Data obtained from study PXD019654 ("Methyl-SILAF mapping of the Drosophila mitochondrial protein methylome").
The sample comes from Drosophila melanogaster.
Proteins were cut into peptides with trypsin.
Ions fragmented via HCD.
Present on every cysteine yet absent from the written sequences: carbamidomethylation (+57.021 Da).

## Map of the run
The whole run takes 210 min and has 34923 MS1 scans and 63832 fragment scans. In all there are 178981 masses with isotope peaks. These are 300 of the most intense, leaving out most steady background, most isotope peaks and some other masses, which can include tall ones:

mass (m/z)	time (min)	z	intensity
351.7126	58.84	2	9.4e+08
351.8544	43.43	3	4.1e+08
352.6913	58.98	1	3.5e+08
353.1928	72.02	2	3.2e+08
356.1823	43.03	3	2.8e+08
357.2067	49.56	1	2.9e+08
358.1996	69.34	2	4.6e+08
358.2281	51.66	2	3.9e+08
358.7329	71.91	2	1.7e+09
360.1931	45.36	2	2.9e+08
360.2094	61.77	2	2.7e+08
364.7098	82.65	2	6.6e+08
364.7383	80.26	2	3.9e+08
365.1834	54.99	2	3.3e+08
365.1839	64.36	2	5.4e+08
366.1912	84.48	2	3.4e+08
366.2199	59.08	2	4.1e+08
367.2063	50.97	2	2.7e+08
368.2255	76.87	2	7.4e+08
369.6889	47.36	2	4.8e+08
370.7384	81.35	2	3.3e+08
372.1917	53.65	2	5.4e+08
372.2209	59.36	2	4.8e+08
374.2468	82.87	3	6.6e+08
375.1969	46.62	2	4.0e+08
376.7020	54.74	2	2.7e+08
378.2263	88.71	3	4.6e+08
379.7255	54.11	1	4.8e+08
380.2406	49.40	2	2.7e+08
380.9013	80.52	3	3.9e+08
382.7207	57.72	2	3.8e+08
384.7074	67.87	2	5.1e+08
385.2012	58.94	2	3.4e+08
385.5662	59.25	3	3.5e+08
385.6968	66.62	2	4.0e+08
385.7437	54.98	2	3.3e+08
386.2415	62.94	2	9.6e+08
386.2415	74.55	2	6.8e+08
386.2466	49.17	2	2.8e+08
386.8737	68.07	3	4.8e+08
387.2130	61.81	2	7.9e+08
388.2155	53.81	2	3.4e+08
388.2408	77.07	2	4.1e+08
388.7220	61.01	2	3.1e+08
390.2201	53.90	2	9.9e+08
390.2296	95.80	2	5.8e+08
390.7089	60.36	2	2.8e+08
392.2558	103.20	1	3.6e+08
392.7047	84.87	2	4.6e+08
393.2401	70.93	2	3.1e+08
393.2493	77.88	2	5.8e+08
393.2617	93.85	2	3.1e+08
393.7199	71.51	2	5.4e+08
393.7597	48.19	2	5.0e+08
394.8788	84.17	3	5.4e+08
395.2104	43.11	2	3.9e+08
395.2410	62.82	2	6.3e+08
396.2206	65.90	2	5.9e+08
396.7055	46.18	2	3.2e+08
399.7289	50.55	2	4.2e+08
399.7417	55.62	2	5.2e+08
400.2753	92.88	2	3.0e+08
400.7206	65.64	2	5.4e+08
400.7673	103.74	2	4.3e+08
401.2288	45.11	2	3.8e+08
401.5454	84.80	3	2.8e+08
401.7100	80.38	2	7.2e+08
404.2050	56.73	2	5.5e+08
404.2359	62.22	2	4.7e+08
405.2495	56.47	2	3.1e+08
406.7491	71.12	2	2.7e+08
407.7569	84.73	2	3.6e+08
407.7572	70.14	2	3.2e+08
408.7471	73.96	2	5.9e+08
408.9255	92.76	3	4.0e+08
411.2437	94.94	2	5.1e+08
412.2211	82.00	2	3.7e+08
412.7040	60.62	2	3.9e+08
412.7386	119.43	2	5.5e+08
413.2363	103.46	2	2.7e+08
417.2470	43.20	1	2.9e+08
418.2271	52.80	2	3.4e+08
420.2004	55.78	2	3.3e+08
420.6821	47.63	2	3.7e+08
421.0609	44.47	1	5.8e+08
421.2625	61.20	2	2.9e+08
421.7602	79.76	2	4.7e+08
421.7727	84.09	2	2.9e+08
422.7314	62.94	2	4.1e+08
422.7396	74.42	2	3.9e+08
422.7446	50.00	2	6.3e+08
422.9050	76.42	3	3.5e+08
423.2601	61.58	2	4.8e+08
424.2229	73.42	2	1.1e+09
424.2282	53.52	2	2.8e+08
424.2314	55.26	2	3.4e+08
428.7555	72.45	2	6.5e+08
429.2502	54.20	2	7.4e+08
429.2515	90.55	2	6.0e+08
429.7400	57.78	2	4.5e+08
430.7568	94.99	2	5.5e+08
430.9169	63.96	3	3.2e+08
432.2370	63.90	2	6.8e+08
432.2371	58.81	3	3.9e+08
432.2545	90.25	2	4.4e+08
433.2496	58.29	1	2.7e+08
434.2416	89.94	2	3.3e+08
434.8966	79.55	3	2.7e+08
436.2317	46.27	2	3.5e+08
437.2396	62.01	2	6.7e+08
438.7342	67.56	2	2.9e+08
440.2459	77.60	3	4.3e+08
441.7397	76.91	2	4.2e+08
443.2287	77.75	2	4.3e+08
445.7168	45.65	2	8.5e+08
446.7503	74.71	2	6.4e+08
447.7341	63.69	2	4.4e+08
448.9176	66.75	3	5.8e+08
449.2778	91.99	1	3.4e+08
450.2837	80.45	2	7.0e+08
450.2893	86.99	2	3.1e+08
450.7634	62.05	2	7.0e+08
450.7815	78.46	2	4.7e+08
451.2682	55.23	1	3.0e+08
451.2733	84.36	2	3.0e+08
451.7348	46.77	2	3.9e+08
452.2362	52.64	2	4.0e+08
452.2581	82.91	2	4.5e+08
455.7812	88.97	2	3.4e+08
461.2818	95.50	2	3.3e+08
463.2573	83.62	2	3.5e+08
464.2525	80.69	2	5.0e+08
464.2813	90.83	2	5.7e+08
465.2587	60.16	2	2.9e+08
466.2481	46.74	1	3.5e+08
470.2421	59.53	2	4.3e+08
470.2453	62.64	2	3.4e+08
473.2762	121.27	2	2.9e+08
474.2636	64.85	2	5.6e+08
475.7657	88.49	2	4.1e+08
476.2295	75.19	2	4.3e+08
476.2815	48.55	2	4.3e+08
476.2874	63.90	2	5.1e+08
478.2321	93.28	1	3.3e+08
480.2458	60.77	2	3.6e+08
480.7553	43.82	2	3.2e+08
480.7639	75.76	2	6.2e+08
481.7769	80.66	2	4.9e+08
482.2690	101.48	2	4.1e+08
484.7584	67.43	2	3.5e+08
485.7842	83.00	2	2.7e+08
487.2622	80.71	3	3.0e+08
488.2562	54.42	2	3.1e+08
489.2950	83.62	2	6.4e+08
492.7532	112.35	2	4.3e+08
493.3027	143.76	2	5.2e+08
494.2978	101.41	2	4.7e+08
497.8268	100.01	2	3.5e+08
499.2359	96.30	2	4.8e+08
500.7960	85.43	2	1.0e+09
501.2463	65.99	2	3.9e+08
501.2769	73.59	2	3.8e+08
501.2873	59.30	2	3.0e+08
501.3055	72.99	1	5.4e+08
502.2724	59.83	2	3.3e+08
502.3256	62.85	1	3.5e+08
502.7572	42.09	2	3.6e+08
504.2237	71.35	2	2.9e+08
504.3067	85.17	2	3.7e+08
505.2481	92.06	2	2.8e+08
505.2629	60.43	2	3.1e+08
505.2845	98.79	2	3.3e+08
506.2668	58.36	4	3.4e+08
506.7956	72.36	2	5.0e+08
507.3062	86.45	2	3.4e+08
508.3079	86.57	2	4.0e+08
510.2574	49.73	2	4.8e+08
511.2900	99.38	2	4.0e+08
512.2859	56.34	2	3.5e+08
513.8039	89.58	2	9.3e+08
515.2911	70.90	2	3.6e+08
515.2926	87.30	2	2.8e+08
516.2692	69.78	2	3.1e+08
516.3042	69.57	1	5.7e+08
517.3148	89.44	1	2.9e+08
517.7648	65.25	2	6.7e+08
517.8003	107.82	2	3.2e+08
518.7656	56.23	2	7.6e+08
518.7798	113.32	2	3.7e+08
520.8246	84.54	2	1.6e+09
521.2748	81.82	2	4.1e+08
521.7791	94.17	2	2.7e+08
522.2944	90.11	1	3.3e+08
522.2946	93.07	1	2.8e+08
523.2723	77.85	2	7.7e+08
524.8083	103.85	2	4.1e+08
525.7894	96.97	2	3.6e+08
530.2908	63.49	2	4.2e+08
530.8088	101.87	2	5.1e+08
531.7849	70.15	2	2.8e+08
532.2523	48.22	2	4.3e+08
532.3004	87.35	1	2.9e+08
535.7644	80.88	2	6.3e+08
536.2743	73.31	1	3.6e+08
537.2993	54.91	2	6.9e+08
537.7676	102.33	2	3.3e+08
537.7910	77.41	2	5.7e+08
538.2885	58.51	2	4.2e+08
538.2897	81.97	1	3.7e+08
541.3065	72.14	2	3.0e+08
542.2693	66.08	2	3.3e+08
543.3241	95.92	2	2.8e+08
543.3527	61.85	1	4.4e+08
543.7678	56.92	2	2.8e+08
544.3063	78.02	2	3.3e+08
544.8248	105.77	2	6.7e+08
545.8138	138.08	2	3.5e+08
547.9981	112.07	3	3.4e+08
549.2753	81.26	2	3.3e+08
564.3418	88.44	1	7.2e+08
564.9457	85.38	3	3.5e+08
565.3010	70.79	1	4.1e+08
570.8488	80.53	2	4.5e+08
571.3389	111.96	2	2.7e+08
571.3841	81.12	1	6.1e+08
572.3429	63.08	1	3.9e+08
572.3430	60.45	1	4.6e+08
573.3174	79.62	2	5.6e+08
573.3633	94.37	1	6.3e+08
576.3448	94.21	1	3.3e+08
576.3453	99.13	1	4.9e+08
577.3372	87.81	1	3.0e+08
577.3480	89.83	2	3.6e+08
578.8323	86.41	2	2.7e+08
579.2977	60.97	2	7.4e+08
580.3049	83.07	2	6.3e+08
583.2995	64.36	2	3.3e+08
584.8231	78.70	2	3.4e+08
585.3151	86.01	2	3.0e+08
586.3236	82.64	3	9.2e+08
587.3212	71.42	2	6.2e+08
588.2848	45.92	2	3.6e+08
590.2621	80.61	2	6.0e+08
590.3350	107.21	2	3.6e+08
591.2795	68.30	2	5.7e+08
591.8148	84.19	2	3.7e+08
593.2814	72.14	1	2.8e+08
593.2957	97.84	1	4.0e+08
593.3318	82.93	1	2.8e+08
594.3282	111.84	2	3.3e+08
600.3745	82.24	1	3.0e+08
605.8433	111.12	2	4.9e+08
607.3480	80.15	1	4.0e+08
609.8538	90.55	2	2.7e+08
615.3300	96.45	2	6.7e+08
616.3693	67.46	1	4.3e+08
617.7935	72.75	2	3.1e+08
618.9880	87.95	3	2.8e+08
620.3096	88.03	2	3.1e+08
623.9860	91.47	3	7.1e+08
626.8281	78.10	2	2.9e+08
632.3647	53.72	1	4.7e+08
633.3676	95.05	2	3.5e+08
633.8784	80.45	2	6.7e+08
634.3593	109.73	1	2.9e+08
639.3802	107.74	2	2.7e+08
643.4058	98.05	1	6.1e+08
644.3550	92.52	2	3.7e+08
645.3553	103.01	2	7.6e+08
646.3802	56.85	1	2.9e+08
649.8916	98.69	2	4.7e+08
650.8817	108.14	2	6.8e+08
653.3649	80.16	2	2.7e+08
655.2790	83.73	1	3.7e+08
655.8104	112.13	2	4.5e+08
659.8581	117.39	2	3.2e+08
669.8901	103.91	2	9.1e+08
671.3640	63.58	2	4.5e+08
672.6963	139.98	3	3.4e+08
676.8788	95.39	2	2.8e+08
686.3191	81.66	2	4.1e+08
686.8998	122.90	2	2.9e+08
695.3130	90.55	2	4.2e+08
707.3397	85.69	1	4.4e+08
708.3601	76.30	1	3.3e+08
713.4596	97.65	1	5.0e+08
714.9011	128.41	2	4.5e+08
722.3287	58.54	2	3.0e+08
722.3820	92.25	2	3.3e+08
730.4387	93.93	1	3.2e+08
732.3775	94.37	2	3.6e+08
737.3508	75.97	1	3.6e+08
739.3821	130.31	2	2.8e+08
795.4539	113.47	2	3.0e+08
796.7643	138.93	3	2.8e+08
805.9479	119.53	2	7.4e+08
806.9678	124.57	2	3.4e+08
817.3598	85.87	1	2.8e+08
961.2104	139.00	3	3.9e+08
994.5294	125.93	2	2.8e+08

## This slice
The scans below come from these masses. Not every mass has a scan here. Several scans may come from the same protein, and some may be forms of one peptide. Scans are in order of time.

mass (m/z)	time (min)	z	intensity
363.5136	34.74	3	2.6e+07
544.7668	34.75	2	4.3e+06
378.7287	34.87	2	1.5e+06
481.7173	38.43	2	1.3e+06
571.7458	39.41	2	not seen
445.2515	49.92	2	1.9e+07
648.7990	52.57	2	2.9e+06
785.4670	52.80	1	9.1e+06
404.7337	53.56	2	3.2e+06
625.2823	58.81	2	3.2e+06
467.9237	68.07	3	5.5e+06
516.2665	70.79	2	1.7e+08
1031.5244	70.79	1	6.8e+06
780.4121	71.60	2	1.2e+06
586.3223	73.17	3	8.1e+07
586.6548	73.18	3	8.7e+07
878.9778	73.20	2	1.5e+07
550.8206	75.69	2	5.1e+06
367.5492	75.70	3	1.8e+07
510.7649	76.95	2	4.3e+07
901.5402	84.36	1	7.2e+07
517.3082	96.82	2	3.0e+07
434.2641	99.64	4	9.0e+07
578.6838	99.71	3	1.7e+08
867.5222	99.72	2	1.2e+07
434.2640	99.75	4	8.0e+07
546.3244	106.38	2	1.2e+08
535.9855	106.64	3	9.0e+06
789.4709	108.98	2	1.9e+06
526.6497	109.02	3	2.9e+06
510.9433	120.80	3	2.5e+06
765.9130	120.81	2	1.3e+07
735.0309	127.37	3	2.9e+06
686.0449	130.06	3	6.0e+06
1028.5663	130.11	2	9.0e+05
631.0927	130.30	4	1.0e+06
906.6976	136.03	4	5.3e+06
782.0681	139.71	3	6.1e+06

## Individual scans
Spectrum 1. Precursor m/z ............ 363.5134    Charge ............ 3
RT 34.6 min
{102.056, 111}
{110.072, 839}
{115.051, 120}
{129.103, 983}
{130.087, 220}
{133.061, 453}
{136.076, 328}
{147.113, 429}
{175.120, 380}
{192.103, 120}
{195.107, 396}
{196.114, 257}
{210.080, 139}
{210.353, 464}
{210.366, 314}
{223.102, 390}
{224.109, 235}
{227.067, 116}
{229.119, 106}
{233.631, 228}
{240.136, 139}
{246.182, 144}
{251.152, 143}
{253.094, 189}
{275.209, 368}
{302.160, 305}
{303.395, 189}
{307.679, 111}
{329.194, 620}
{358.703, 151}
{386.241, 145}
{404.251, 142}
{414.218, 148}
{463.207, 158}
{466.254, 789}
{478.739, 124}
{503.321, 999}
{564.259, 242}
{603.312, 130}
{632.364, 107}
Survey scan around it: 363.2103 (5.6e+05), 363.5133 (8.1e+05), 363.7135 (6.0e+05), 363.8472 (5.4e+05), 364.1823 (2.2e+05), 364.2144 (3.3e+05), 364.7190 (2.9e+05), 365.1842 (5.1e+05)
Putative peptide: DQELHHGPR
Probability: 0.99
Annotated peaks:
* 175.120 = y1
* 329.194 = y3
* 466.254 = y4
* 233.631 = y4++
* 603.312 = y5
* 302.160 = y5++
* 358.703 = y6++
* 414.218 = y7-H2O++
* 478.739 = y8-NH3++
* 227.067 = b2-NH3
* 102.056 = immonium E
* 110.072 = immonium H

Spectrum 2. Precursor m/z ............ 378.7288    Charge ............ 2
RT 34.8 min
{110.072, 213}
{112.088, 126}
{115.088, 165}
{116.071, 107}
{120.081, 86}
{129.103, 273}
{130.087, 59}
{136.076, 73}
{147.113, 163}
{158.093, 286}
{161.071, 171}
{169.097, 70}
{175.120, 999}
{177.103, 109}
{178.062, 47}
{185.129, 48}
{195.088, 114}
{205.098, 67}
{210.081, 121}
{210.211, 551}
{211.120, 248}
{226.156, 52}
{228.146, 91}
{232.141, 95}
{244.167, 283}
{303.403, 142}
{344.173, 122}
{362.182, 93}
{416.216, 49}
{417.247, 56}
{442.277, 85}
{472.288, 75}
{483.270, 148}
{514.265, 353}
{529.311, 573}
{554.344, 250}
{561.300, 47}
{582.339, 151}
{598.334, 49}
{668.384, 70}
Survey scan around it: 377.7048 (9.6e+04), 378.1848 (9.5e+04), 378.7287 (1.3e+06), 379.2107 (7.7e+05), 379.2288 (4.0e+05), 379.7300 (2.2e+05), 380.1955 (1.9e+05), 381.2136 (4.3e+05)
Putative peptide: ARGPTVR
Probability: 0.70
Alternative assignments: anything else (confidence 0.30)
Annotated peaks:
* 175.120 = y1
* 472.288 = y4
* 529.311 = y5
* 228.146 = b2
* 483.270 = b5
* 582.339 = b6
* 158.093 = y1-NH3
* 668.384 = y6-NH3
* 211.120 = b2-NH3
* 554.344 = a6
* 112.088 = immonium R-NH3

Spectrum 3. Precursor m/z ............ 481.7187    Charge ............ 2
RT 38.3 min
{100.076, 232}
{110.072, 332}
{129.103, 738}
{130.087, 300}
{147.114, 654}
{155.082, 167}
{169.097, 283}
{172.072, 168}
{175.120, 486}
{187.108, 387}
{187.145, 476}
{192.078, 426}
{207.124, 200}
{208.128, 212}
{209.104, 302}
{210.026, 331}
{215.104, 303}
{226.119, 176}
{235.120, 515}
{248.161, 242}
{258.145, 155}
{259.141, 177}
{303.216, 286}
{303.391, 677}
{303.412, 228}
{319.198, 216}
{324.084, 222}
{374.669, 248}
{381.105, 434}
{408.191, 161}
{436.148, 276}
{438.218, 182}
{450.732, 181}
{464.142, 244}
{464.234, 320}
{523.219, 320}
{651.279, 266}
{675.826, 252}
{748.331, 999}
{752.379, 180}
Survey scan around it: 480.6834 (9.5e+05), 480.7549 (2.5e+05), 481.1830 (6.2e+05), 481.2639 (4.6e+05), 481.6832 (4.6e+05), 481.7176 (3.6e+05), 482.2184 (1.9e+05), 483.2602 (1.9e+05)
Putative peptide: VDPQDCTK
Probability: 0.99
Annotated peaks:
* 147.114 = y1
* 248.161 = y2
* 408.191 = y3
* 523.219 = y4
* 651.279 = y5
* 748.331 = y6
* 374.669 = y6++
* 215.104 = b2
* 129.103 = y1-H2O
* 130.087 = y1-NH3
* 187.108 = a2

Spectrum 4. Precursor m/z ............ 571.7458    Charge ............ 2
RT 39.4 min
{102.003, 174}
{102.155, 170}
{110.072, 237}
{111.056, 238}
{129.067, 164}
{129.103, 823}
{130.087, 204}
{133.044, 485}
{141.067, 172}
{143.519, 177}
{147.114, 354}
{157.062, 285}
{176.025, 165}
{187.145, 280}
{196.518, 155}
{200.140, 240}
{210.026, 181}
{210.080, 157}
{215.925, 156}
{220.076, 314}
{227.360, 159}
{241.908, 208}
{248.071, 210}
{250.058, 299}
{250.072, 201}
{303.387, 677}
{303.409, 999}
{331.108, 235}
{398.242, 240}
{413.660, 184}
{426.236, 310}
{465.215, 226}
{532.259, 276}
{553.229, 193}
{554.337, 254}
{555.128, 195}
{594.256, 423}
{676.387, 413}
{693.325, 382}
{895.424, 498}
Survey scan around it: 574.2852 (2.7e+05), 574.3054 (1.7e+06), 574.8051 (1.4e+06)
Putative peptide: CSTTVECSAK
Probability: 0.99
Annotated peaks:
* 147.114 = y1
* 465.215 = y4
* 594.256 = y5
* 693.325 = y6
* 895.424 = y8
* 248.071 = b2
* 129.103 = y1-H2O
* 130.087 = y1-NH3
* 200.140 = y2-H2O
* 331.108 = b3-H2O
* 133.044 = a1
* 220.076 = a2

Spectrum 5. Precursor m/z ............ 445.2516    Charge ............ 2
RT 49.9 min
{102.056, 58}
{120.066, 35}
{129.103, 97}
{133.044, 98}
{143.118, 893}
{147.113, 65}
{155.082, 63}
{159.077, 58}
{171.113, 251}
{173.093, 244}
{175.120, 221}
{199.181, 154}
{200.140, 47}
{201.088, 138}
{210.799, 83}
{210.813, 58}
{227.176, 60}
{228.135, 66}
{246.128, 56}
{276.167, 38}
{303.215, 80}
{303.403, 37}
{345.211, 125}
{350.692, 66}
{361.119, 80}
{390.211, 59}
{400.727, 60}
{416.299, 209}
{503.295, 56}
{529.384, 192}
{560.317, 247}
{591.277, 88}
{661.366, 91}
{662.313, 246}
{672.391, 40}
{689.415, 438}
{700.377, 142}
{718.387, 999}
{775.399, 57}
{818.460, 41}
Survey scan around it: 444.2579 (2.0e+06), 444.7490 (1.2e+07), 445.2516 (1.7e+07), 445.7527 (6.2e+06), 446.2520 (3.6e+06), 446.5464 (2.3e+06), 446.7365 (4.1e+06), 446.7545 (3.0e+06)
Putative peptide: AECILKR
Probability: 0.99
Annotated peaks:
* 175.120 = y1
* 303.215 = y2
* 416.299 = y3
* 529.384 = y4
* 689.415 = y5
* 345.211 = y5++
* 818.460 = y6
* 201.088 = b2
* 361.119 = b3
* 672.391 = y5-NH3
* 400.727 = y6-H2O++
* 173.093 = a2
* 102.056 = immonium E
* 133.044 = immonium C(cam)

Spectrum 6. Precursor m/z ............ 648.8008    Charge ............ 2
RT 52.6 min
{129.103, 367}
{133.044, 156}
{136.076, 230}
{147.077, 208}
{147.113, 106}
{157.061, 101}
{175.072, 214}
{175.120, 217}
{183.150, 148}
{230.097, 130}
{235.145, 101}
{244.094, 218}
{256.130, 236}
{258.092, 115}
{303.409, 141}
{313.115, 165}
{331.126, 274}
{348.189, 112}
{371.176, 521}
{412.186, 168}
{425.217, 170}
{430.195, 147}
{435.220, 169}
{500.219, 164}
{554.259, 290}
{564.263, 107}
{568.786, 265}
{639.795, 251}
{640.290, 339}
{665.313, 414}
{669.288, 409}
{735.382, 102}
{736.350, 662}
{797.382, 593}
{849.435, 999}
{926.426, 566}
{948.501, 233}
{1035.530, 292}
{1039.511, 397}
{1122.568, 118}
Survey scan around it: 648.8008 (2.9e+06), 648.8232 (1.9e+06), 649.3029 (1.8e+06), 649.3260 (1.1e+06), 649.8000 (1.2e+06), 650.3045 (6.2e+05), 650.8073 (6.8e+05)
Putative peptide: CPLEKDESYR
Probability: 0.99
Annotated peaks:
* 175.120 = y1
* 425.217 = y3
* 554.259 = y4
* 669.288 = y5
* 797.382 = y6
* 926.426 = y7
* 1039.511 = y8
* 568.786 = y9++
* 258.092 = b2
* 371.176 = b3
* 500.219 = b4
* 133.044 = a1
* 230.097 = a2
* 639.795 = prec-H2O++
* 640.290 = prec-NH3++
* 136.076 = immonium Y

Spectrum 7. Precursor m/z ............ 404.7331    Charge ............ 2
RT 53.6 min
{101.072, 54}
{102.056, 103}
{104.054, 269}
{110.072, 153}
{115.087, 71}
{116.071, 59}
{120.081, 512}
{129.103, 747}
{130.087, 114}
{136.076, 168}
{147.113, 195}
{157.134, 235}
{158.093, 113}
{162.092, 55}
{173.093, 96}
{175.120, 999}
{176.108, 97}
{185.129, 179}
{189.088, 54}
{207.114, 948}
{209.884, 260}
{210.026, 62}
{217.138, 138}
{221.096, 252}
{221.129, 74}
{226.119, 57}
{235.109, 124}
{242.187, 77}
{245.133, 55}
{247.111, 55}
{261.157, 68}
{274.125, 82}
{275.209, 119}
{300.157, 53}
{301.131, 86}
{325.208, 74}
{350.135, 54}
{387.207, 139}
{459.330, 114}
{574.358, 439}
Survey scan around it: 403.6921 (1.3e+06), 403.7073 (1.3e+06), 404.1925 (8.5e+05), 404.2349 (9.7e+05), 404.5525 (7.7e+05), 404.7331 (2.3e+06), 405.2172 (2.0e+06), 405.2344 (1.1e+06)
Putative peptide: SFDALKK
Probability: 0.90
Annotated peaks:
* 147.113 = y1
* 275.209 = y2
* 459.330 = y4
* 574.358 = y5
* 235.109 = b2
* 350.135 = b3
* 129.103 = y1-H2O
* 130.087 = y1-NH3
* 207.114 = a2
* 300.157 = internal-DAL
* 120.081 = immonium F

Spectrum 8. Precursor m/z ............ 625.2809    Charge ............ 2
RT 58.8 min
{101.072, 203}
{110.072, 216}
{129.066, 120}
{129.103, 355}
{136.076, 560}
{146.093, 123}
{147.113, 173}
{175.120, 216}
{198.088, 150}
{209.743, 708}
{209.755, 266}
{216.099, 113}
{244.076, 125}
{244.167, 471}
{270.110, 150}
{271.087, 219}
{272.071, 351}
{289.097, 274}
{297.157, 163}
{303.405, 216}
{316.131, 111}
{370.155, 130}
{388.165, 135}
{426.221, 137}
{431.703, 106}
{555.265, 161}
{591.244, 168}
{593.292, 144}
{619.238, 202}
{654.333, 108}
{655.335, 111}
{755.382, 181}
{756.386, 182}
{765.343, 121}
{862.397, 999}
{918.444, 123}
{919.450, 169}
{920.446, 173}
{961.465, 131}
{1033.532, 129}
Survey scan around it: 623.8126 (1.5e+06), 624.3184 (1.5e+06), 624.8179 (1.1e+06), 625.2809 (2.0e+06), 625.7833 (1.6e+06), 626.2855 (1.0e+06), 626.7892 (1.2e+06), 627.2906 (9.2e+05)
Putative peptide: QCVPGDEGYPK
Probability: 0.99
Annotated peaks:
* 147.113 = y1
* 244.167 = y2
* 593.292 = y5
* 765.343 = y7
* 862.397 = y8
* 431.703 = y8++
* 961.465 = y9
* 289.097 = b2
* 388.165 = b3
* 129.103 = y1-H2O
* 271.087 = b2-H2O
* 272.071 = b2-NH3
* 370.155 = b3-H2O
* 101.072 = a1
* 270.110 = internal-PGD
* 619.238 = internal-PGDEGY
* 136.076 = immonium Y

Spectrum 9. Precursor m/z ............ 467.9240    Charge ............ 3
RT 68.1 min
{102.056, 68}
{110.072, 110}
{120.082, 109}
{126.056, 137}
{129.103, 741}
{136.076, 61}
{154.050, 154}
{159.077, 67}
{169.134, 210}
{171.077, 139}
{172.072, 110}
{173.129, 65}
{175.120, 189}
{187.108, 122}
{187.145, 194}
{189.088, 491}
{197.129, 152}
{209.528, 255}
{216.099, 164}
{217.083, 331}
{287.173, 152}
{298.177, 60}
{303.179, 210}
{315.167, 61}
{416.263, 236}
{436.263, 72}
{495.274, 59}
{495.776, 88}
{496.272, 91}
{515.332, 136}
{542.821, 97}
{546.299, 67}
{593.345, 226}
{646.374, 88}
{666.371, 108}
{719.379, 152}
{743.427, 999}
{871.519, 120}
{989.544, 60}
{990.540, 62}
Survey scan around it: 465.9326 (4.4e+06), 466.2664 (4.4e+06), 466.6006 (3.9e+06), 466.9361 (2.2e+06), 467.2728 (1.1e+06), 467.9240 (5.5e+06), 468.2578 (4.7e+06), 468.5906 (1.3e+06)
Putative peptide: SETGGVKPMVIAGR
Probability: 0.99
Annotated peaks:
* 175.120 = y1
* 303.179 = y3
* 416.263 = y4
* 515.332 = y5
* 646.374 = y6
* 743.427 = y7
* 871.519 = y8
* 436.263 = y8++
* 542.821 = y11++
* 593.345 = y12++
* 217.083 = b2
* 189.088 = a2
* 159.077 = internal-TG
* 216.099 = internal-TGG
* 315.167 = internal-TGGV
* 102.056 = immonium E

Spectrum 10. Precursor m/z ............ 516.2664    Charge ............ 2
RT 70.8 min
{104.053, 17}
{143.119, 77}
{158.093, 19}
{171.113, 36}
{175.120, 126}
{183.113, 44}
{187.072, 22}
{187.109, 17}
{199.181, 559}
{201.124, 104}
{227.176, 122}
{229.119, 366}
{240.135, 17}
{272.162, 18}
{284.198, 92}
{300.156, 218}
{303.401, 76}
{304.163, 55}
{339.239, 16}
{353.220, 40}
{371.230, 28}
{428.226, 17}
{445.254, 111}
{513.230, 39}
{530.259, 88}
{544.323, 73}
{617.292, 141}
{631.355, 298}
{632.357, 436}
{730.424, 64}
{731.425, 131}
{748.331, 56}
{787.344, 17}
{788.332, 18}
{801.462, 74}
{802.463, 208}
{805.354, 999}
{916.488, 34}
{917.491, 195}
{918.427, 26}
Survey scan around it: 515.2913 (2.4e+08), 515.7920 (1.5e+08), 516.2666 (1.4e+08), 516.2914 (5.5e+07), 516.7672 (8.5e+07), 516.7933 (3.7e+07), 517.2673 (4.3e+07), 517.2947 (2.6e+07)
Putative peptide: LIGMSPEER
Probability: 0.99
Annotated peaks:
* 175.120 = y1
* 304.163 = y2
* 530.259 = y4
* 617.292 = y5
* 748.331 = y6
* 805.354 = y7
* 227.176 = b2
* 284.198 = b3
* 158.093 = y1-NH3
* 513.230 = y4-NH3
* 787.344 = y7-H2O
* 788.332 = y7-NH3
* 199.181 = a2
* 143.119 = internal-IG-CO
* 171.113 = internal-IG
* 104.053 = immonium M
Probable second peptide in the scan: IDAVSVGNVR (2+, m/z 515.29): b2 229.119, b3 300.156, y4 445.254, y5 544.323, y6 631.355, y7 730.424, y8 801.462, y9 916.488

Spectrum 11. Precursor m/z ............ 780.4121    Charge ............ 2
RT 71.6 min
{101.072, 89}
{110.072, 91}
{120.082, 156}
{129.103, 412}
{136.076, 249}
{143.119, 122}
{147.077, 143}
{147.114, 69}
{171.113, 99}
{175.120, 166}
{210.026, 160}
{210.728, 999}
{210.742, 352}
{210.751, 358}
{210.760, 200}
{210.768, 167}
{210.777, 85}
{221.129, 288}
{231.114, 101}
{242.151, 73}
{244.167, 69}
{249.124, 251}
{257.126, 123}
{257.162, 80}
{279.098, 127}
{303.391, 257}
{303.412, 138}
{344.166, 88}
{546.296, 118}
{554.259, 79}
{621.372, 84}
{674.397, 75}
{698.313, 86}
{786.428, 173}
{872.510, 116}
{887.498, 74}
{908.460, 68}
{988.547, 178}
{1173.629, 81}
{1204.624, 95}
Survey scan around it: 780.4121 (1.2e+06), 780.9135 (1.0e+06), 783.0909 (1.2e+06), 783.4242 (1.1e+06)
Putative peptide: VAGGASETGGVKPM[Oxidation]VIA
Probability: 0.90
Annotated peaks:
* 546.296 = y5
* 674.397 = y6
* 887.498 = y9
* 988.547 = y10
* 1204.624 = y12
* 171.113 = b2
* 554.259 = b7-H2O
* 143.119 = a2

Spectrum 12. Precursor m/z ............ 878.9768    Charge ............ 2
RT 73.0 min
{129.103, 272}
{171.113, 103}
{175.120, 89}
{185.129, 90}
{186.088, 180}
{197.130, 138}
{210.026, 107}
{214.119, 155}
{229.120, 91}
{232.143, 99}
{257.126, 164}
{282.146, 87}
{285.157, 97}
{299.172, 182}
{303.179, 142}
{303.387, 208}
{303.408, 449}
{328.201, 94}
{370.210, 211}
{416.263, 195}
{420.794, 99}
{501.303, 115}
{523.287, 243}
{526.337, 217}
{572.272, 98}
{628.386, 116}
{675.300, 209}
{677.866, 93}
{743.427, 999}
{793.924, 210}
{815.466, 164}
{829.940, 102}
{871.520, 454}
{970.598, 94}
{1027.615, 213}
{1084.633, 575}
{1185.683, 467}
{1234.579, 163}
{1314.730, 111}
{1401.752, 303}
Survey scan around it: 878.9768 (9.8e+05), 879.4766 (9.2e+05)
Compared with scan 9, the neutral mass is about 355.19 Da heavier. The peaks in common include that scan's y1, y3, y4, y7 and y8. Moved by the same mass: scan 9's b2 to 572.272 (b7 here).
Putative peptide: VAGGASETGGVKPMVIAGR
Probability: 0.99
Annotated peaks:
* 175.120 = y1
* 232.143 = y2
* 303.179 = y3
* 416.263 = y4
* 743.427 = y7
* 871.520 = y8
* 970.598 = y9
* 1027.615 = y10
* 1084.633 = y11
* 1185.683 = y12
* 1314.730 = y13
* 1401.752 = y14
* 793.924 = y17++
* 171.113 = b2
* 285.157 = b4
* 572.272 = b7
* 185.129 = internal-IA
* 186.088 = internal-AGG
* 214.119 = internal-GGV
* 257.126 = internal-AGGA

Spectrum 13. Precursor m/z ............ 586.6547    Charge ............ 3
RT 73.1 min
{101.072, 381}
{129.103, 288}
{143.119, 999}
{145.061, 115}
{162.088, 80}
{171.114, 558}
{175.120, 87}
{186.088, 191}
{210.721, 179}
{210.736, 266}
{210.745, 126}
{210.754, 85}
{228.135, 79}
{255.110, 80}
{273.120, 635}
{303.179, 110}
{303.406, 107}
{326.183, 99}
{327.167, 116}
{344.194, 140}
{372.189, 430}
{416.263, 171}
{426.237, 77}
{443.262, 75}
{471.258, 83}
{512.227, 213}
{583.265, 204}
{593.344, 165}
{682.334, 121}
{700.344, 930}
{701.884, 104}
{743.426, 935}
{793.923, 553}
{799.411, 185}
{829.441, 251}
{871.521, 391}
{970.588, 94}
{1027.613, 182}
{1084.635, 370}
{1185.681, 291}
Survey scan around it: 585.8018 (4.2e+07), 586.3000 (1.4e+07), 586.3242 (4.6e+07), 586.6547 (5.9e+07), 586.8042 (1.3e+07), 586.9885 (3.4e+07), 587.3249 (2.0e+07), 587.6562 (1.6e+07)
Putative peptide: VAGGASETGGVKPMVIAGR with an M+1 precursor
Probability: 0.99
Annotated peaks:
* 175.120 = y1
* 303.179 = y3
* 416.263 = y4
* 743.426 = y7
* 871.521 = y8
* 970.588 = y9
* 1027.613 = y10
* 1084.635 = y11
* 1185.681 = y12
* 593.344 = y12++
* 793.923 = y17++
* 829.441 = y18++
* 171.114 = b2
* 228.135 = b3
* 143.119 = a2
* 186.088 = internal-AGG
* 273.120 = internal-GGAS

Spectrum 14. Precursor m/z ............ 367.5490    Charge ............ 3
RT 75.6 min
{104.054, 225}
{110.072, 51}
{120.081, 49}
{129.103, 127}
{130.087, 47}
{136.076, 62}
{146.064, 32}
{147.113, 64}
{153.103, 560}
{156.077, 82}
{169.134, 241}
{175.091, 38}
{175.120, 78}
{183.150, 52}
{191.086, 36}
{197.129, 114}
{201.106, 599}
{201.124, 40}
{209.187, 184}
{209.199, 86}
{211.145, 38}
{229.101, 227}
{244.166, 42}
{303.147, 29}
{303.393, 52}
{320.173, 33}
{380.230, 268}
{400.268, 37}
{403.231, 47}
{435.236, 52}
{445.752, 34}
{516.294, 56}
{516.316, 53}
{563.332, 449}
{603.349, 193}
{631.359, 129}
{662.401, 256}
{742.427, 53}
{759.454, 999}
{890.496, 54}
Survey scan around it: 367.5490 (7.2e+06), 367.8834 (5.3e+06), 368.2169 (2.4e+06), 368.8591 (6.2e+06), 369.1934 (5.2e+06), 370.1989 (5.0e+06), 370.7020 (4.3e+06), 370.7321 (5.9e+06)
Putative peptide: LPMPVYRPK
Probability: 0.99
Annotated peaks:
* 147.113 = y1
* 244.166 = y2
* 400.268 = y3
* 563.332 = y4
* 662.401 = y5
* 759.454 = y6
* 380.230 = y6++
* 890.496 = y7
* 445.752 = y7++
* 211.145 = b2
* 129.103 = y1-H2O
* 130.087 = y1-NH3
* 742.427 = y6-NH3
* 183.150 = a2
* 169.134 = internal-PV-CO
* 197.129 = internal-PV
* 201.106 = internal-PM-CO
* 229.101 = internal-PM
* 320.173 = internal-YR
* 516.294 = internal-PVYR
* 104.054 = immonium M
* 136.076 = immonium Y

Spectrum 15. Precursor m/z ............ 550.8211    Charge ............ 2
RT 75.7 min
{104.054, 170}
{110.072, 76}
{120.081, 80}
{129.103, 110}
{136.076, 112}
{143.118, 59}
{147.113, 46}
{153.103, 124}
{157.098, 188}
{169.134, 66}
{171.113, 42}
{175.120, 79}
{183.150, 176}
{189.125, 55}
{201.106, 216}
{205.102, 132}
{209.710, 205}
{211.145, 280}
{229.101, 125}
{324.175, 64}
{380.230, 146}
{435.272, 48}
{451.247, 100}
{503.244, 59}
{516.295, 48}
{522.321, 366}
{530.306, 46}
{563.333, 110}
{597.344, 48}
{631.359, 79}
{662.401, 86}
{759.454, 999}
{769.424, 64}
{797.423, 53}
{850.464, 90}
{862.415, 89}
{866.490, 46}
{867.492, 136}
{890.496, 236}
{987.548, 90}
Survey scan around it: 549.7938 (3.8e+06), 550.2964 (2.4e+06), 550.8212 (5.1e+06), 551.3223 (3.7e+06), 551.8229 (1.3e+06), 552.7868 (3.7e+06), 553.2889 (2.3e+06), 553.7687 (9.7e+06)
The same neutral mass as scan 14, in a different charge state and at about the same time. Recurring here: scan 14's b2, y1, y4, y5, y6, y6++ and y7.
Putative peptide: LPMPVYRPK
Probability: 0.99
Annotated peaks:
* 147.113 = y1
* 563.333 = y4
* 662.401 = y5
* 759.454 = y6
* 380.230 = y6++
* 890.496 = y7
* 987.548 = y8
* 211.145 = b2
* 129.103 = y1-H2O
* 324.175 = b3-H2O
* 183.150 = a2
* 201.106 = internal-PM-CO
* 229.101 = internal-PM
* 516.295 = internal-PVYR
* 104.054 = immonium M
* 136.076 = immonium Y

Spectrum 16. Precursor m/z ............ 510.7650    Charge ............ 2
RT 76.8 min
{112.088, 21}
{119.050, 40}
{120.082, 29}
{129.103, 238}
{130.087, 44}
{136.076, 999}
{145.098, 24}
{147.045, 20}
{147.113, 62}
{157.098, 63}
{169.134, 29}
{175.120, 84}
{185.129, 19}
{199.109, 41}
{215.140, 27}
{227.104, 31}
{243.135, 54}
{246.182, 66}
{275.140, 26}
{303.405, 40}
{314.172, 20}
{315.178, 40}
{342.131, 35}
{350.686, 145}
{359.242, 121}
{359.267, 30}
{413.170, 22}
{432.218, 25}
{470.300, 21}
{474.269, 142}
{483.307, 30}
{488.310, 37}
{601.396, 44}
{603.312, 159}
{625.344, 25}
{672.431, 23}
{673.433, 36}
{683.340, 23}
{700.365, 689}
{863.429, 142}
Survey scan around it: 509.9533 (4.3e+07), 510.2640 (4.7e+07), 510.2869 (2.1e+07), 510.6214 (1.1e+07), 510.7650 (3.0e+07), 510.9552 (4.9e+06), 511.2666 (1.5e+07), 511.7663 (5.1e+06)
Putative peptide: GVYPEDALR with an M+1 precursor
Probability: 0.90
Annotated peaks:
* 175.120 = y1
* 359.242 = y3
* 474.269 = y4
* 603.312 = y5
* 700.365 = y6
* 350.686 = y6++
* 863.429 = y7
* 432.218 = y7++
* 157.098 = b2
* 683.340 = y6-NH3
* 129.103 = a2
* 185.129 = internal-AL
* 199.109 = internal-PE-CO
* 227.104 = internal-PE
* 342.131 = internal-PED
* 413.170 = internal-PEDA
* 112.088 = immonium R-NH3
* 136.076 = immonium Y
Probable second peptide in the scan: GTRPVNNDALEIVK (3+, m/z 509.29): y1 147.113, y2 246.182, b3 315.178, y3 359.267, y4 488.310, y5 601.396, b6 625.344, y6 672.431

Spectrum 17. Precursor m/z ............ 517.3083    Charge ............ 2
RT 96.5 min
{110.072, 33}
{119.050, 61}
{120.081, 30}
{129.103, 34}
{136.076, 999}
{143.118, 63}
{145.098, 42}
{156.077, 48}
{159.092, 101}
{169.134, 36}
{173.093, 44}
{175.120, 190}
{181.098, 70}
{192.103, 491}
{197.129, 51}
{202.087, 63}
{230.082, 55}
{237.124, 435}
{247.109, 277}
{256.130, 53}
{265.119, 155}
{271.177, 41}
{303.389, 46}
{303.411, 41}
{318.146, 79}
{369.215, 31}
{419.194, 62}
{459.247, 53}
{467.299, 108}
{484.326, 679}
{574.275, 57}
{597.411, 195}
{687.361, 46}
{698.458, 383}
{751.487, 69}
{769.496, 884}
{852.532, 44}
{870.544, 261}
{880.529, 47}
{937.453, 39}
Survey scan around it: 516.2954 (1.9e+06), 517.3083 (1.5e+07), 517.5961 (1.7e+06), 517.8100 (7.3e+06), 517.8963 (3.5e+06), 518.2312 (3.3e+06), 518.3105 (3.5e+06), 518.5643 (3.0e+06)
Putative peptide: YTATLPVLR
Probability: 0.99
Annotated peaks:
* 175.120 = y1
* 484.326 = y4
* 597.411 = y5
* 698.458 = y6
* 769.496 = y7
* 870.544 = y8
* 265.119 = b2
* 271.177 = y2-NH3
* 467.299 = y4-NH3
* 751.487 = y7-H2O
* 852.532 = y8-H2O
* 247.109 = b2-H2O
* 318.146 = b3-H2O
* 419.194 = b4-H2O
* 237.124 = a2
* 145.098 = internal-TA-CO
* 169.134 = internal-PV-CO
* 173.093 = internal-TA
* 197.129 = internal-PV
* 136.076 = immonium Y
Probable second peptide in the scan: YCYQSYIDFHR (3+, m/z 517.90): y3 459.247, y4 574.275, y5 687.361, y7 937.453

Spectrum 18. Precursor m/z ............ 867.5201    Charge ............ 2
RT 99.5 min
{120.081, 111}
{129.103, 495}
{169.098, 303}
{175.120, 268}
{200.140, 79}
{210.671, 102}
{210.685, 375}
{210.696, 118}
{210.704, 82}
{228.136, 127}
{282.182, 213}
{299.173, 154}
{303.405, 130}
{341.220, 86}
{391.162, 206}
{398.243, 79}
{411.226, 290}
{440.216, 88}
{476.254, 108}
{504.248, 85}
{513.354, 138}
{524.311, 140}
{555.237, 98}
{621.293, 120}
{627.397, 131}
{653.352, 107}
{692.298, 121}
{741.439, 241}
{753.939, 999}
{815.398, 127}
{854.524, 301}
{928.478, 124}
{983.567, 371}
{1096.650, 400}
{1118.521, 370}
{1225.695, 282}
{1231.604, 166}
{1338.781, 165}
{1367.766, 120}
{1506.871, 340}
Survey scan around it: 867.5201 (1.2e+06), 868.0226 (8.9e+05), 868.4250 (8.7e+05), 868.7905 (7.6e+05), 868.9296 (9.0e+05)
Putative peptide: KVPALELELNNPIKR
Probability: 0.99
Annotated peaks:
* 175.120 = y1
* 513.354 = y4
* 627.397 = y5
* 741.439 = y6
* 854.524 = y7
* 983.567 = y8
* 1096.650 = y9
* 1225.695 = y10
* 1338.781 = y11
* 1506.871 = y13
* 753.939 = y13++
* 169.098 = internal-PA
* 200.140 = internal-LN-CO
* 228.136 = internal-LN
* 282.182 = internal-PAL
* 411.226 = internal-PALE
* 524.311 = internal-PALEL
* 653.352 = internal-PALELE
Probable second peptide in the scan: FENLIGQQLHYCGR (2+, m/z 867.93): b3 391.162, b4 504.248, y4 555.237, y5 692.298, y9 1118.521, y10 1231.604

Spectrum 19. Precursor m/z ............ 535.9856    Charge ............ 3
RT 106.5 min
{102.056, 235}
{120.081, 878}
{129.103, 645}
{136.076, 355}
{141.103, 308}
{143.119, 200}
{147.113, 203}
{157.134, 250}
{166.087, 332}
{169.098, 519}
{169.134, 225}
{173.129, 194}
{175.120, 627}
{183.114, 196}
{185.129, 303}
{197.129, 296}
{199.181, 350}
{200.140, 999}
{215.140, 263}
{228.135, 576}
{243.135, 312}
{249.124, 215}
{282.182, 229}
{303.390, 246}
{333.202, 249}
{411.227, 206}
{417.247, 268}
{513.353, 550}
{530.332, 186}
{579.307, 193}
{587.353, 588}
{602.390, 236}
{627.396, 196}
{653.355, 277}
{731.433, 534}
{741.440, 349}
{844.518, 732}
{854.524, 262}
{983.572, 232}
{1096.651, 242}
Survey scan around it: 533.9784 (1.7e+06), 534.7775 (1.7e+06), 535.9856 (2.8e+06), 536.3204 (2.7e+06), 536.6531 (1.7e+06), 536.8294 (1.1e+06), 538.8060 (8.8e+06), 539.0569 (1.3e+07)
Against scan 18, the neutral mass is about 128.09 Da lighter. The peaks in common include that scan's y1, y4, y5, y6, y7, y8 and y9.
Putative peptide: VPALELELNNPIKR
Probability: 0.99
Annotated peaks:
* 175.120 = y1
* 513.353 = y4
* 627.396 = y5
* 741.440 = y6
* 854.524 = y7
* 983.572 = y8
* 1096.651 = y9
* 197.129 = b2
* 200.140 = y3-NH3++
* 169.134 = a2
* 282.182 = internal-PAL
* 411.227 = internal-PALE
* 653.355 = internal-PALELE
* 102.056 = immonium E

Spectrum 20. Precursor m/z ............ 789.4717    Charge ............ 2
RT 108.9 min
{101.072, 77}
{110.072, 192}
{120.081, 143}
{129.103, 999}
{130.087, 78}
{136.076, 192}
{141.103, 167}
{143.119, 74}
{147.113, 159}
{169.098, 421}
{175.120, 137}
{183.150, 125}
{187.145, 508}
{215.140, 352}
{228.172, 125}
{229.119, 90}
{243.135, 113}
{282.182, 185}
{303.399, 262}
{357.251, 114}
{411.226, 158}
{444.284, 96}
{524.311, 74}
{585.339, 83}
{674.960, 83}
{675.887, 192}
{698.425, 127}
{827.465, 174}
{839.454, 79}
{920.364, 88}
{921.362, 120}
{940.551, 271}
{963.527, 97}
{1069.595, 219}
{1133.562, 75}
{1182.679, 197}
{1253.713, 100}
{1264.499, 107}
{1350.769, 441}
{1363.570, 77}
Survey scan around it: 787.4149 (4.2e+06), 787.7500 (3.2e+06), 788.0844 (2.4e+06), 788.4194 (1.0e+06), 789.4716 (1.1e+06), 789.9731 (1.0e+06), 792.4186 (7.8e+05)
Relative to scan 18, the neutral mass is about 156.10 Da lighter. Shifted by that mass: that scan's y4 to 357.251 (y3 here), y6 to 585.339 (y5 here), y7 to 698.425 (y6 here), y8 to 827.465 (y7 here), y9 to 940.551 (y8 here).
Putative peptide: KVPALELELNNPIK
Probability: 0.99
Annotated peaks:
* 147.113 = y1
* 357.251 = y3
* 585.339 = y5
* 698.425 = y6
* 827.465 = y7
* 940.551 = y8
* 1069.595 = y9
* 1182.679 = y10
* 1253.713 = y11
* 1350.769 = y12
* 675.887 = y12++
* 228.172 = b2
* 129.103 = y1-H2O
* 130.087 = y1-NH3
* 282.182 = internal-PAL
* 411.226 = internal-PALE
* 524.311 = internal-PALEL

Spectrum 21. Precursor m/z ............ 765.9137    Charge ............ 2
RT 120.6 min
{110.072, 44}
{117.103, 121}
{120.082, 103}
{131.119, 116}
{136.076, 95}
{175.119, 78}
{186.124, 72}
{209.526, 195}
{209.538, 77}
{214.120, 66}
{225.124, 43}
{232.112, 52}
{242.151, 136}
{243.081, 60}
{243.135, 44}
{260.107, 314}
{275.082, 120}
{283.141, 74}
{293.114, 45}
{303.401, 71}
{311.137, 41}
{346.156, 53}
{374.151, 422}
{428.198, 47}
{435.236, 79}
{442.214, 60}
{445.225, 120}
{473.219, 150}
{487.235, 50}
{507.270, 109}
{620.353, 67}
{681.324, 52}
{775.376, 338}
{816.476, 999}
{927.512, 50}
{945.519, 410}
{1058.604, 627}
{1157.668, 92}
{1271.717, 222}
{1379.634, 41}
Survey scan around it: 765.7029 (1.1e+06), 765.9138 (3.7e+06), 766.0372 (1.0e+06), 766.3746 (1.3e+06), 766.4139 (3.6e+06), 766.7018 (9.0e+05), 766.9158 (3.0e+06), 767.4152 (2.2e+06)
Putative peptide: VCNVLEPVLGFQR
Probability: 0.99
Annotated peaks:
* 175.119 = y1
* 507.270 = y4
* 620.353 = y5
* 816.476 = y7
* 945.519 = y8
* 1058.604 = y9
* 1157.668 = y10
* 1271.717 = y11
* 260.107 = b2
* 374.151 = b3
* 473.219 = b4
* 927.512 = y8-H2O
* 232.112 = a2
* 346.156 = a3
* 445.225 = a4
* 186.124 = internal-NV-CO
* 214.120 = internal-NV
* 225.124 = internal-LE-H2O
* 243.135 = internal-LE
* 275.082 = internal-CN
* 487.235 = internal-CNVL
* 120.082 = immonium F

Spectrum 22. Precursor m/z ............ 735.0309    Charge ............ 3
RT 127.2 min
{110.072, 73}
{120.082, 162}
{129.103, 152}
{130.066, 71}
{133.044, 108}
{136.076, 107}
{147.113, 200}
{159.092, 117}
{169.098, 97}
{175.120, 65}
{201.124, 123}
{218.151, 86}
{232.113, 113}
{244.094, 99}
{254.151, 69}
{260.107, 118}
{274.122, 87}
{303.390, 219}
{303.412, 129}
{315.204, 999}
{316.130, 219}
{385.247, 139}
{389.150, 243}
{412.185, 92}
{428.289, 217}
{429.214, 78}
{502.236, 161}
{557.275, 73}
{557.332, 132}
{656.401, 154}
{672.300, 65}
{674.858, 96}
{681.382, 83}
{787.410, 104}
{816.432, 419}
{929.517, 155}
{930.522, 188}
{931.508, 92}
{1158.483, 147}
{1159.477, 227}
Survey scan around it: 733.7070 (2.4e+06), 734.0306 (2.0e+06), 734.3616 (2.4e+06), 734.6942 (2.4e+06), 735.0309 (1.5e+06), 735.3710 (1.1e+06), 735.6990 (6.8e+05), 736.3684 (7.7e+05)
Putative peptide: WELQDQDGADIICVEIPAK with an M+3 precursor
Probability: 0.99
Annotated peaks:
* 147.113 = y1
* 218.151 = y2
* 315.204 = y3
* 428.289 = y4
* 557.332 = y5
* 656.401 = y6
* 816.432 = y7
* 929.517 = y8
* 316.130 = b2
* 429.214 = b3
* 557.275 = b4
* 672.300 = b5
* 1158.483 = b10
* 129.103 = y1-H2O
* 201.124 = y2-NH3
* 169.098 = internal-PA
* 232.113 = internal-CV-CO
* 244.094 = internal-QD
* 260.107 = internal-CV
* 274.122 = internal-IC
* 389.150 = internal-CVE
* 502.236 = internal-DIIC
* 133.044 = immonium C(cam)
* 159.092 = immonium W
* 930.522 = y8 isotope
* 1159.477 = b10 isotope

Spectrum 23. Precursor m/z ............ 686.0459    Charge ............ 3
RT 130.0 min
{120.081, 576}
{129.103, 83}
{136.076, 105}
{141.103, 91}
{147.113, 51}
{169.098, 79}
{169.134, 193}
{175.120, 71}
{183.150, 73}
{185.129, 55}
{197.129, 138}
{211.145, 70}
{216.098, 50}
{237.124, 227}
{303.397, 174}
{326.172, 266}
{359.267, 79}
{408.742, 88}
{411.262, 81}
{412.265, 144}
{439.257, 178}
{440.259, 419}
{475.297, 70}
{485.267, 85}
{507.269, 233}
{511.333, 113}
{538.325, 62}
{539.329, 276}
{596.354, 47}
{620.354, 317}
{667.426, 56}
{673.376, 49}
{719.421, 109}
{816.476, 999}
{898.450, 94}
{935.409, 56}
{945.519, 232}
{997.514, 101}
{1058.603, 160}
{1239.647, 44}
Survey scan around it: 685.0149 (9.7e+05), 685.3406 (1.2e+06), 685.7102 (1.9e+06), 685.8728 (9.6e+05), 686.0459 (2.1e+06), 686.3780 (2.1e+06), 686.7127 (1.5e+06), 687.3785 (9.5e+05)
Putative peptide: APLDKVCNVLEPVLGFQR with an M+1 precursor
Probability: 0.99
Annotated peaks:
* 175.120 = y1
* 507.269 = y4
* 620.354 = y5
* 719.421 = y6
* 816.476 = y7
* 408.742 = y7++
* 945.519 = y8
* 1058.603 = y9
* 169.098 = b2
* 898.450 = b8
* 997.514 = b9
* 1239.647 = b11
* 141.103 = a2
* 169.134 = internal-PV-CO
* 183.150 = internal-PL-CO
* 197.129 = internal-PV
* 211.145 = internal-PL
* 326.172 = internal-PLD
* 439.257 = internal-VLEP
* 120.081 = immonium F

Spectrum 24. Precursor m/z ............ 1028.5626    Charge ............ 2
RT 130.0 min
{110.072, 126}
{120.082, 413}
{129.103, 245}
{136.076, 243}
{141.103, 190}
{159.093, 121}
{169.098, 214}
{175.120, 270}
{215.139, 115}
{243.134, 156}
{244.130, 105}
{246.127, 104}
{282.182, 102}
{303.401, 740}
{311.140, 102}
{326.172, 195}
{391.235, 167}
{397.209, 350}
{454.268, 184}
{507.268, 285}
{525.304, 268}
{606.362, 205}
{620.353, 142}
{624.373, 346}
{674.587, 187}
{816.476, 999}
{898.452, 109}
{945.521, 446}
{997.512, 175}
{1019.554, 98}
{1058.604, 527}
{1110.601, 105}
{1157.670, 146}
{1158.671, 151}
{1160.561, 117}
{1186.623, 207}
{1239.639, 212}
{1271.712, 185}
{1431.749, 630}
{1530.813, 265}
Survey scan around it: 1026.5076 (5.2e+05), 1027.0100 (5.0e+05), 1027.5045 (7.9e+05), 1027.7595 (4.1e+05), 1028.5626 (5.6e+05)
Putative peptide: APLDKVCNVLEPVLGFQR with an M+1 precursor
Probability: 0.99
Annotated peaks:
* 175.120 = y1
* 507.268 = y4
* 620.353 = y5
* 816.476 = y7
* 945.521 = y8
* 1058.604 = y9
* 1157.670 = y10
* 1271.712 = y11
* 1431.749 = y12
* 1530.813 = y13
* 169.098 = b2
* 282.182 = b3
* 397.209 = b4
* 525.304 = b5
* 624.373 = b6
* 898.452 = b8
* 997.512 = b9
* 1110.601 = b10
* 1239.639 = b11
* 606.362 = b6-H2O
* 141.103 = a2
* 1019.554 = prec-NH3++
* 215.139 = internal-LE-CO
* 243.134 = internal-LE
* 244.130 = internal-DK
* 326.172 = internal-PLD
* 454.268 = internal-PLDK
* 120.082 = immonium F
* 1158.671 = y10 isotope

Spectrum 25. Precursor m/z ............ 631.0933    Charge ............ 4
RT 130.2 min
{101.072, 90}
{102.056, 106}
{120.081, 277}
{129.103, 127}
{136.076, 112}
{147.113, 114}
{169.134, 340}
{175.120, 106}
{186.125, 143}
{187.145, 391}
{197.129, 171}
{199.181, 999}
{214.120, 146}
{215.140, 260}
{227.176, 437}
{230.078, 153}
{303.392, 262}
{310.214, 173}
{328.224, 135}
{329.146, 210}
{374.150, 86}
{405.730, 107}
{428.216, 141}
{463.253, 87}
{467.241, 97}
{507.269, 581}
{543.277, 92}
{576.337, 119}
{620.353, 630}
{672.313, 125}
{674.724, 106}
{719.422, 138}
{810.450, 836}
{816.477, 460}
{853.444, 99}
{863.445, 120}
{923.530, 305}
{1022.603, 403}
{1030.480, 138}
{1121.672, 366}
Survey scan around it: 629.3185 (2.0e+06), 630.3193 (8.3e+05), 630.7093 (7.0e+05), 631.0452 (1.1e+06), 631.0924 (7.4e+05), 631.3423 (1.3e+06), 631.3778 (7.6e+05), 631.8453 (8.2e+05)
Relative to scan 21, the neutral mass is about 990.53 Da heavier. Recurring here: scan 21's y1, y4, y5 and y7.
Putative peptide: FYRAPLDKVCNVLEPVLGFQR
Probability: 0.90
Annotated peaks:
* 175.120 = y1
* 507.269 = y4
* 620.353 = y5
* 719.422 = y6
* 816.477 = y7
* 467.241 = b3
* 863.445 = b7
* 853.444 = b14++
* 310.214 = internal-PVL
* 374.150 = internal-VCN
* 101.072 = immonium Q
* 102.056 = immonium E
* 120.081 = immonium F
* 136.076 = immonium Y

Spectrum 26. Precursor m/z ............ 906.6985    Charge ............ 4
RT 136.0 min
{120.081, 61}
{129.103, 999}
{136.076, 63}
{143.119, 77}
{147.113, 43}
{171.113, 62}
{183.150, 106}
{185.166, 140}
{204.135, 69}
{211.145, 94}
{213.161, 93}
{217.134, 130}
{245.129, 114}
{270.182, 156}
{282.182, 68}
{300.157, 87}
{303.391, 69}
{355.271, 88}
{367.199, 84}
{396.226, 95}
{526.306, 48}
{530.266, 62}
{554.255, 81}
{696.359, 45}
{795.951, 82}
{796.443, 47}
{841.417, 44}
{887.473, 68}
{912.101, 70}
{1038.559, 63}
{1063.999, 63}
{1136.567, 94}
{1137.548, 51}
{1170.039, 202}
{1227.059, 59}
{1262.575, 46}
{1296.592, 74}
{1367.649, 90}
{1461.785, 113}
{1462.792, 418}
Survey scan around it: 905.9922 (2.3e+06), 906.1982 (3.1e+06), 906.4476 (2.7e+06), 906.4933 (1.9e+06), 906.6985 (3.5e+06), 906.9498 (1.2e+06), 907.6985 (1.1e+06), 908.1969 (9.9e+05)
Putative peptide: VLGIEMPFPLANPDACVDSGLKCPLEKDESYR with an M+3 precursor
Probability: 0.90
Annotated peaks:
* 554.255 = y4
* 1136.567 = y9
* 1296.592 = y10
* 841.417 = y14++
* 1063.999 = y18++
* 1170.039 = y20++
* 1227.059 = y21++
* 1262.575 = y22++
* 1367.649 = y24++
* 912.101 = y24+++
* 213.161 = b2
* 270.182 = b3
* 887.473 = b8
* 185.166 = a2
* 282.182 = internal-PLA
* 300.157 = internal-GIE
* 396.226 = internal-PLAN
* 526.306 = internal-PFPLA
* 120.081 = immonium F
* 136.076 = immonium Y

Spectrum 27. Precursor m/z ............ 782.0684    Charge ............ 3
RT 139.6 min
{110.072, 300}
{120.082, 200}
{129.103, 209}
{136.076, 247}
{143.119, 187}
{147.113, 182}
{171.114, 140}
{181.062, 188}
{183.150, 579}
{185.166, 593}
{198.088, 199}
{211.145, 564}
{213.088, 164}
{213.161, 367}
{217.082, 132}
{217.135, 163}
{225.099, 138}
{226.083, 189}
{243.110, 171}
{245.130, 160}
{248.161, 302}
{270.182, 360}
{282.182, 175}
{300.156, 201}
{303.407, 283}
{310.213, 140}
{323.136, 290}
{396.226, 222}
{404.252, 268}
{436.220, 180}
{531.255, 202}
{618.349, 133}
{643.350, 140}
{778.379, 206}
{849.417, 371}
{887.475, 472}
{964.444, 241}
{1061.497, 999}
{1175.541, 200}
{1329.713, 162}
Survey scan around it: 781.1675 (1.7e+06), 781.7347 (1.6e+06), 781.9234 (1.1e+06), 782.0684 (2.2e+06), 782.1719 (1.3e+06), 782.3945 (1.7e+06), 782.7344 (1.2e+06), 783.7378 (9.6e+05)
Putative peptide: VLGIEMPFPLANPDACVDSGLK with an M+1 precursor
Probability: 0.99
Annotated peaks:
* 147.113 = y1
* 404.252 = y4
* 618.349 = y6
* 778.379 = y7
* 849.417 = y8
* 964.444 = y9
* 1061.497 = y10
* 531.255 = y10++
* 1175.541 = y11
* 213.161 = b2
* 270.182 = b3
* 643.350 = b6
* 887.475 = b8
* 129.103 = y1-H2O
* 185.166 = a2
* 143.119 = internal-LG-CO
* 171.114 = internal-LG
* 183.150 = internal-PL-CO
* 211.145 = internal-PL
* 213.088 = internal-PD
* 217.135 = internal-PF-CO
* 245.130 = internal-PF
* 282.182 = internal-PLA
* 300.156 = internal-GIE
* 396.226 = internal-PLAN
* 120.082 = immonium F

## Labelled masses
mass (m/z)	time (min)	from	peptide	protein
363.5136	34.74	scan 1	DQELHHGPR	ND-B17
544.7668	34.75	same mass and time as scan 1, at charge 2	DQELHHGPR	ND-B17
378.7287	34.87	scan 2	ARGPTVR (uncertain)	mRpL51, if the peptide is right
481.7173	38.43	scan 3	VDPQDCTK	Uncharacterized protein, isoform C (M9PF73)
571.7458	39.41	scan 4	CSTTVECSAK	Uncharacterized protein, isoform C (M9PF73)
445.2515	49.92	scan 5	AECILKR	Npc2a
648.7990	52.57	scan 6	CPLEKDESYR	Npc2a
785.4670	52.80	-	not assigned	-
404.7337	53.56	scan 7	SFDALKK	tsr
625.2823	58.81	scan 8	QCVPGDEGYPK	ND-B17
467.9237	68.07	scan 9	SETGGVKPMVIAGR	ND-B17
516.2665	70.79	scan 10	LIGMSPEER	ND-B17
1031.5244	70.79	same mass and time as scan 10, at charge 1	LIGMSPEER	ND-B17
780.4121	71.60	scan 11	VAGGASETGGVKPM[Oxidation]VIA	ND-B17
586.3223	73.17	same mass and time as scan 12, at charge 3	VAGGASETGGVKPMVIAGR	ND-B17
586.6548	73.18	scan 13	VAGGASETGGVKPMVIAGR with an M+1 precursor	ND-B17
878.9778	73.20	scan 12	VAGGASETGGVKPMVIAGR	ND-B17
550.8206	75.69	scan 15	LPMPVYRPK	mRpL51
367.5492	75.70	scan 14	LPMPVYRPK	mRpL51
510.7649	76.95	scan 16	GVYPEDALR with an M+1 precursor	Mitofilin
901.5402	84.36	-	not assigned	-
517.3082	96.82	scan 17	YTATLPVLR	Npc2a
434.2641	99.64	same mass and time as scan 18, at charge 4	KVPALELELNNPIKR	ND-B17
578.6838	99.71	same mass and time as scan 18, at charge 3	KVPALELELNNPIKR	ND-B17
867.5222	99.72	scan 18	KVPALELELNNPIKR	ND-B17
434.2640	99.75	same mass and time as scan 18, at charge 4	KVPALELELNNPIKR	ND-B17
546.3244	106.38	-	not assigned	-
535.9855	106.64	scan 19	VPALELELNNPIKR	ND-B17
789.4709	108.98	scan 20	KVPALELELNNPIK	ND-B17
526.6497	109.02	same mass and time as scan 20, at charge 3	KVPALELELNNPIK	ND-B17
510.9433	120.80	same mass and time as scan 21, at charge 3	VCNVLEPVLGFQR	ND-B17
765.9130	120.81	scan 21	VCNVLEPVLGFQR	ND-B17
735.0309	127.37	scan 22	WELQDQDGADIICVEIPAK with an M+3 precursor	Npc2a
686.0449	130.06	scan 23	APLDKVCNVLEPVLGFQR with an M+1 precursor	ND-B17
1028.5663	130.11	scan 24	APLDKVCNVLEPVLGFQR with an M+1 precursor	ND-B17
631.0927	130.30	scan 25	FYRAPLDKVCNVLEPVLGFQR	ND-B17
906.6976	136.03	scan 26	VLGIEMPFPLANPDACVDSGLKCPLEKDESYR with an M+3 precursor	Npc2a
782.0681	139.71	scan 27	VLGIEMPFPLANPDACVDSGLK with an M+1 precursor	Npc2a

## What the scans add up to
- Scans 1, 8, 9, 10, 11, 12, 13, 18, 19, 20, 21, 23, 24 and 25: 12 peptides of GM23292p (ND-B17, Q9V3W2). These scans cover residues 2-20, 28-36, 45-89 and 135-145 of its 167 residues.
- Scans 3 and 4: 2 peptides of Uncharacterized protein, isoform C (CG6947, M9PF73). These scans cover residues 354-361 and 640-649 of its 2113 residues.
- Scans 5, 6, 17, 22, 26 and 27: 6 peptides of NPC intracellular cholesterol transporter 2 homolog a (Npc2a, Q9VQ62). These scans cover residues 44-50, 77-117 and 128-146 of its 148 residues.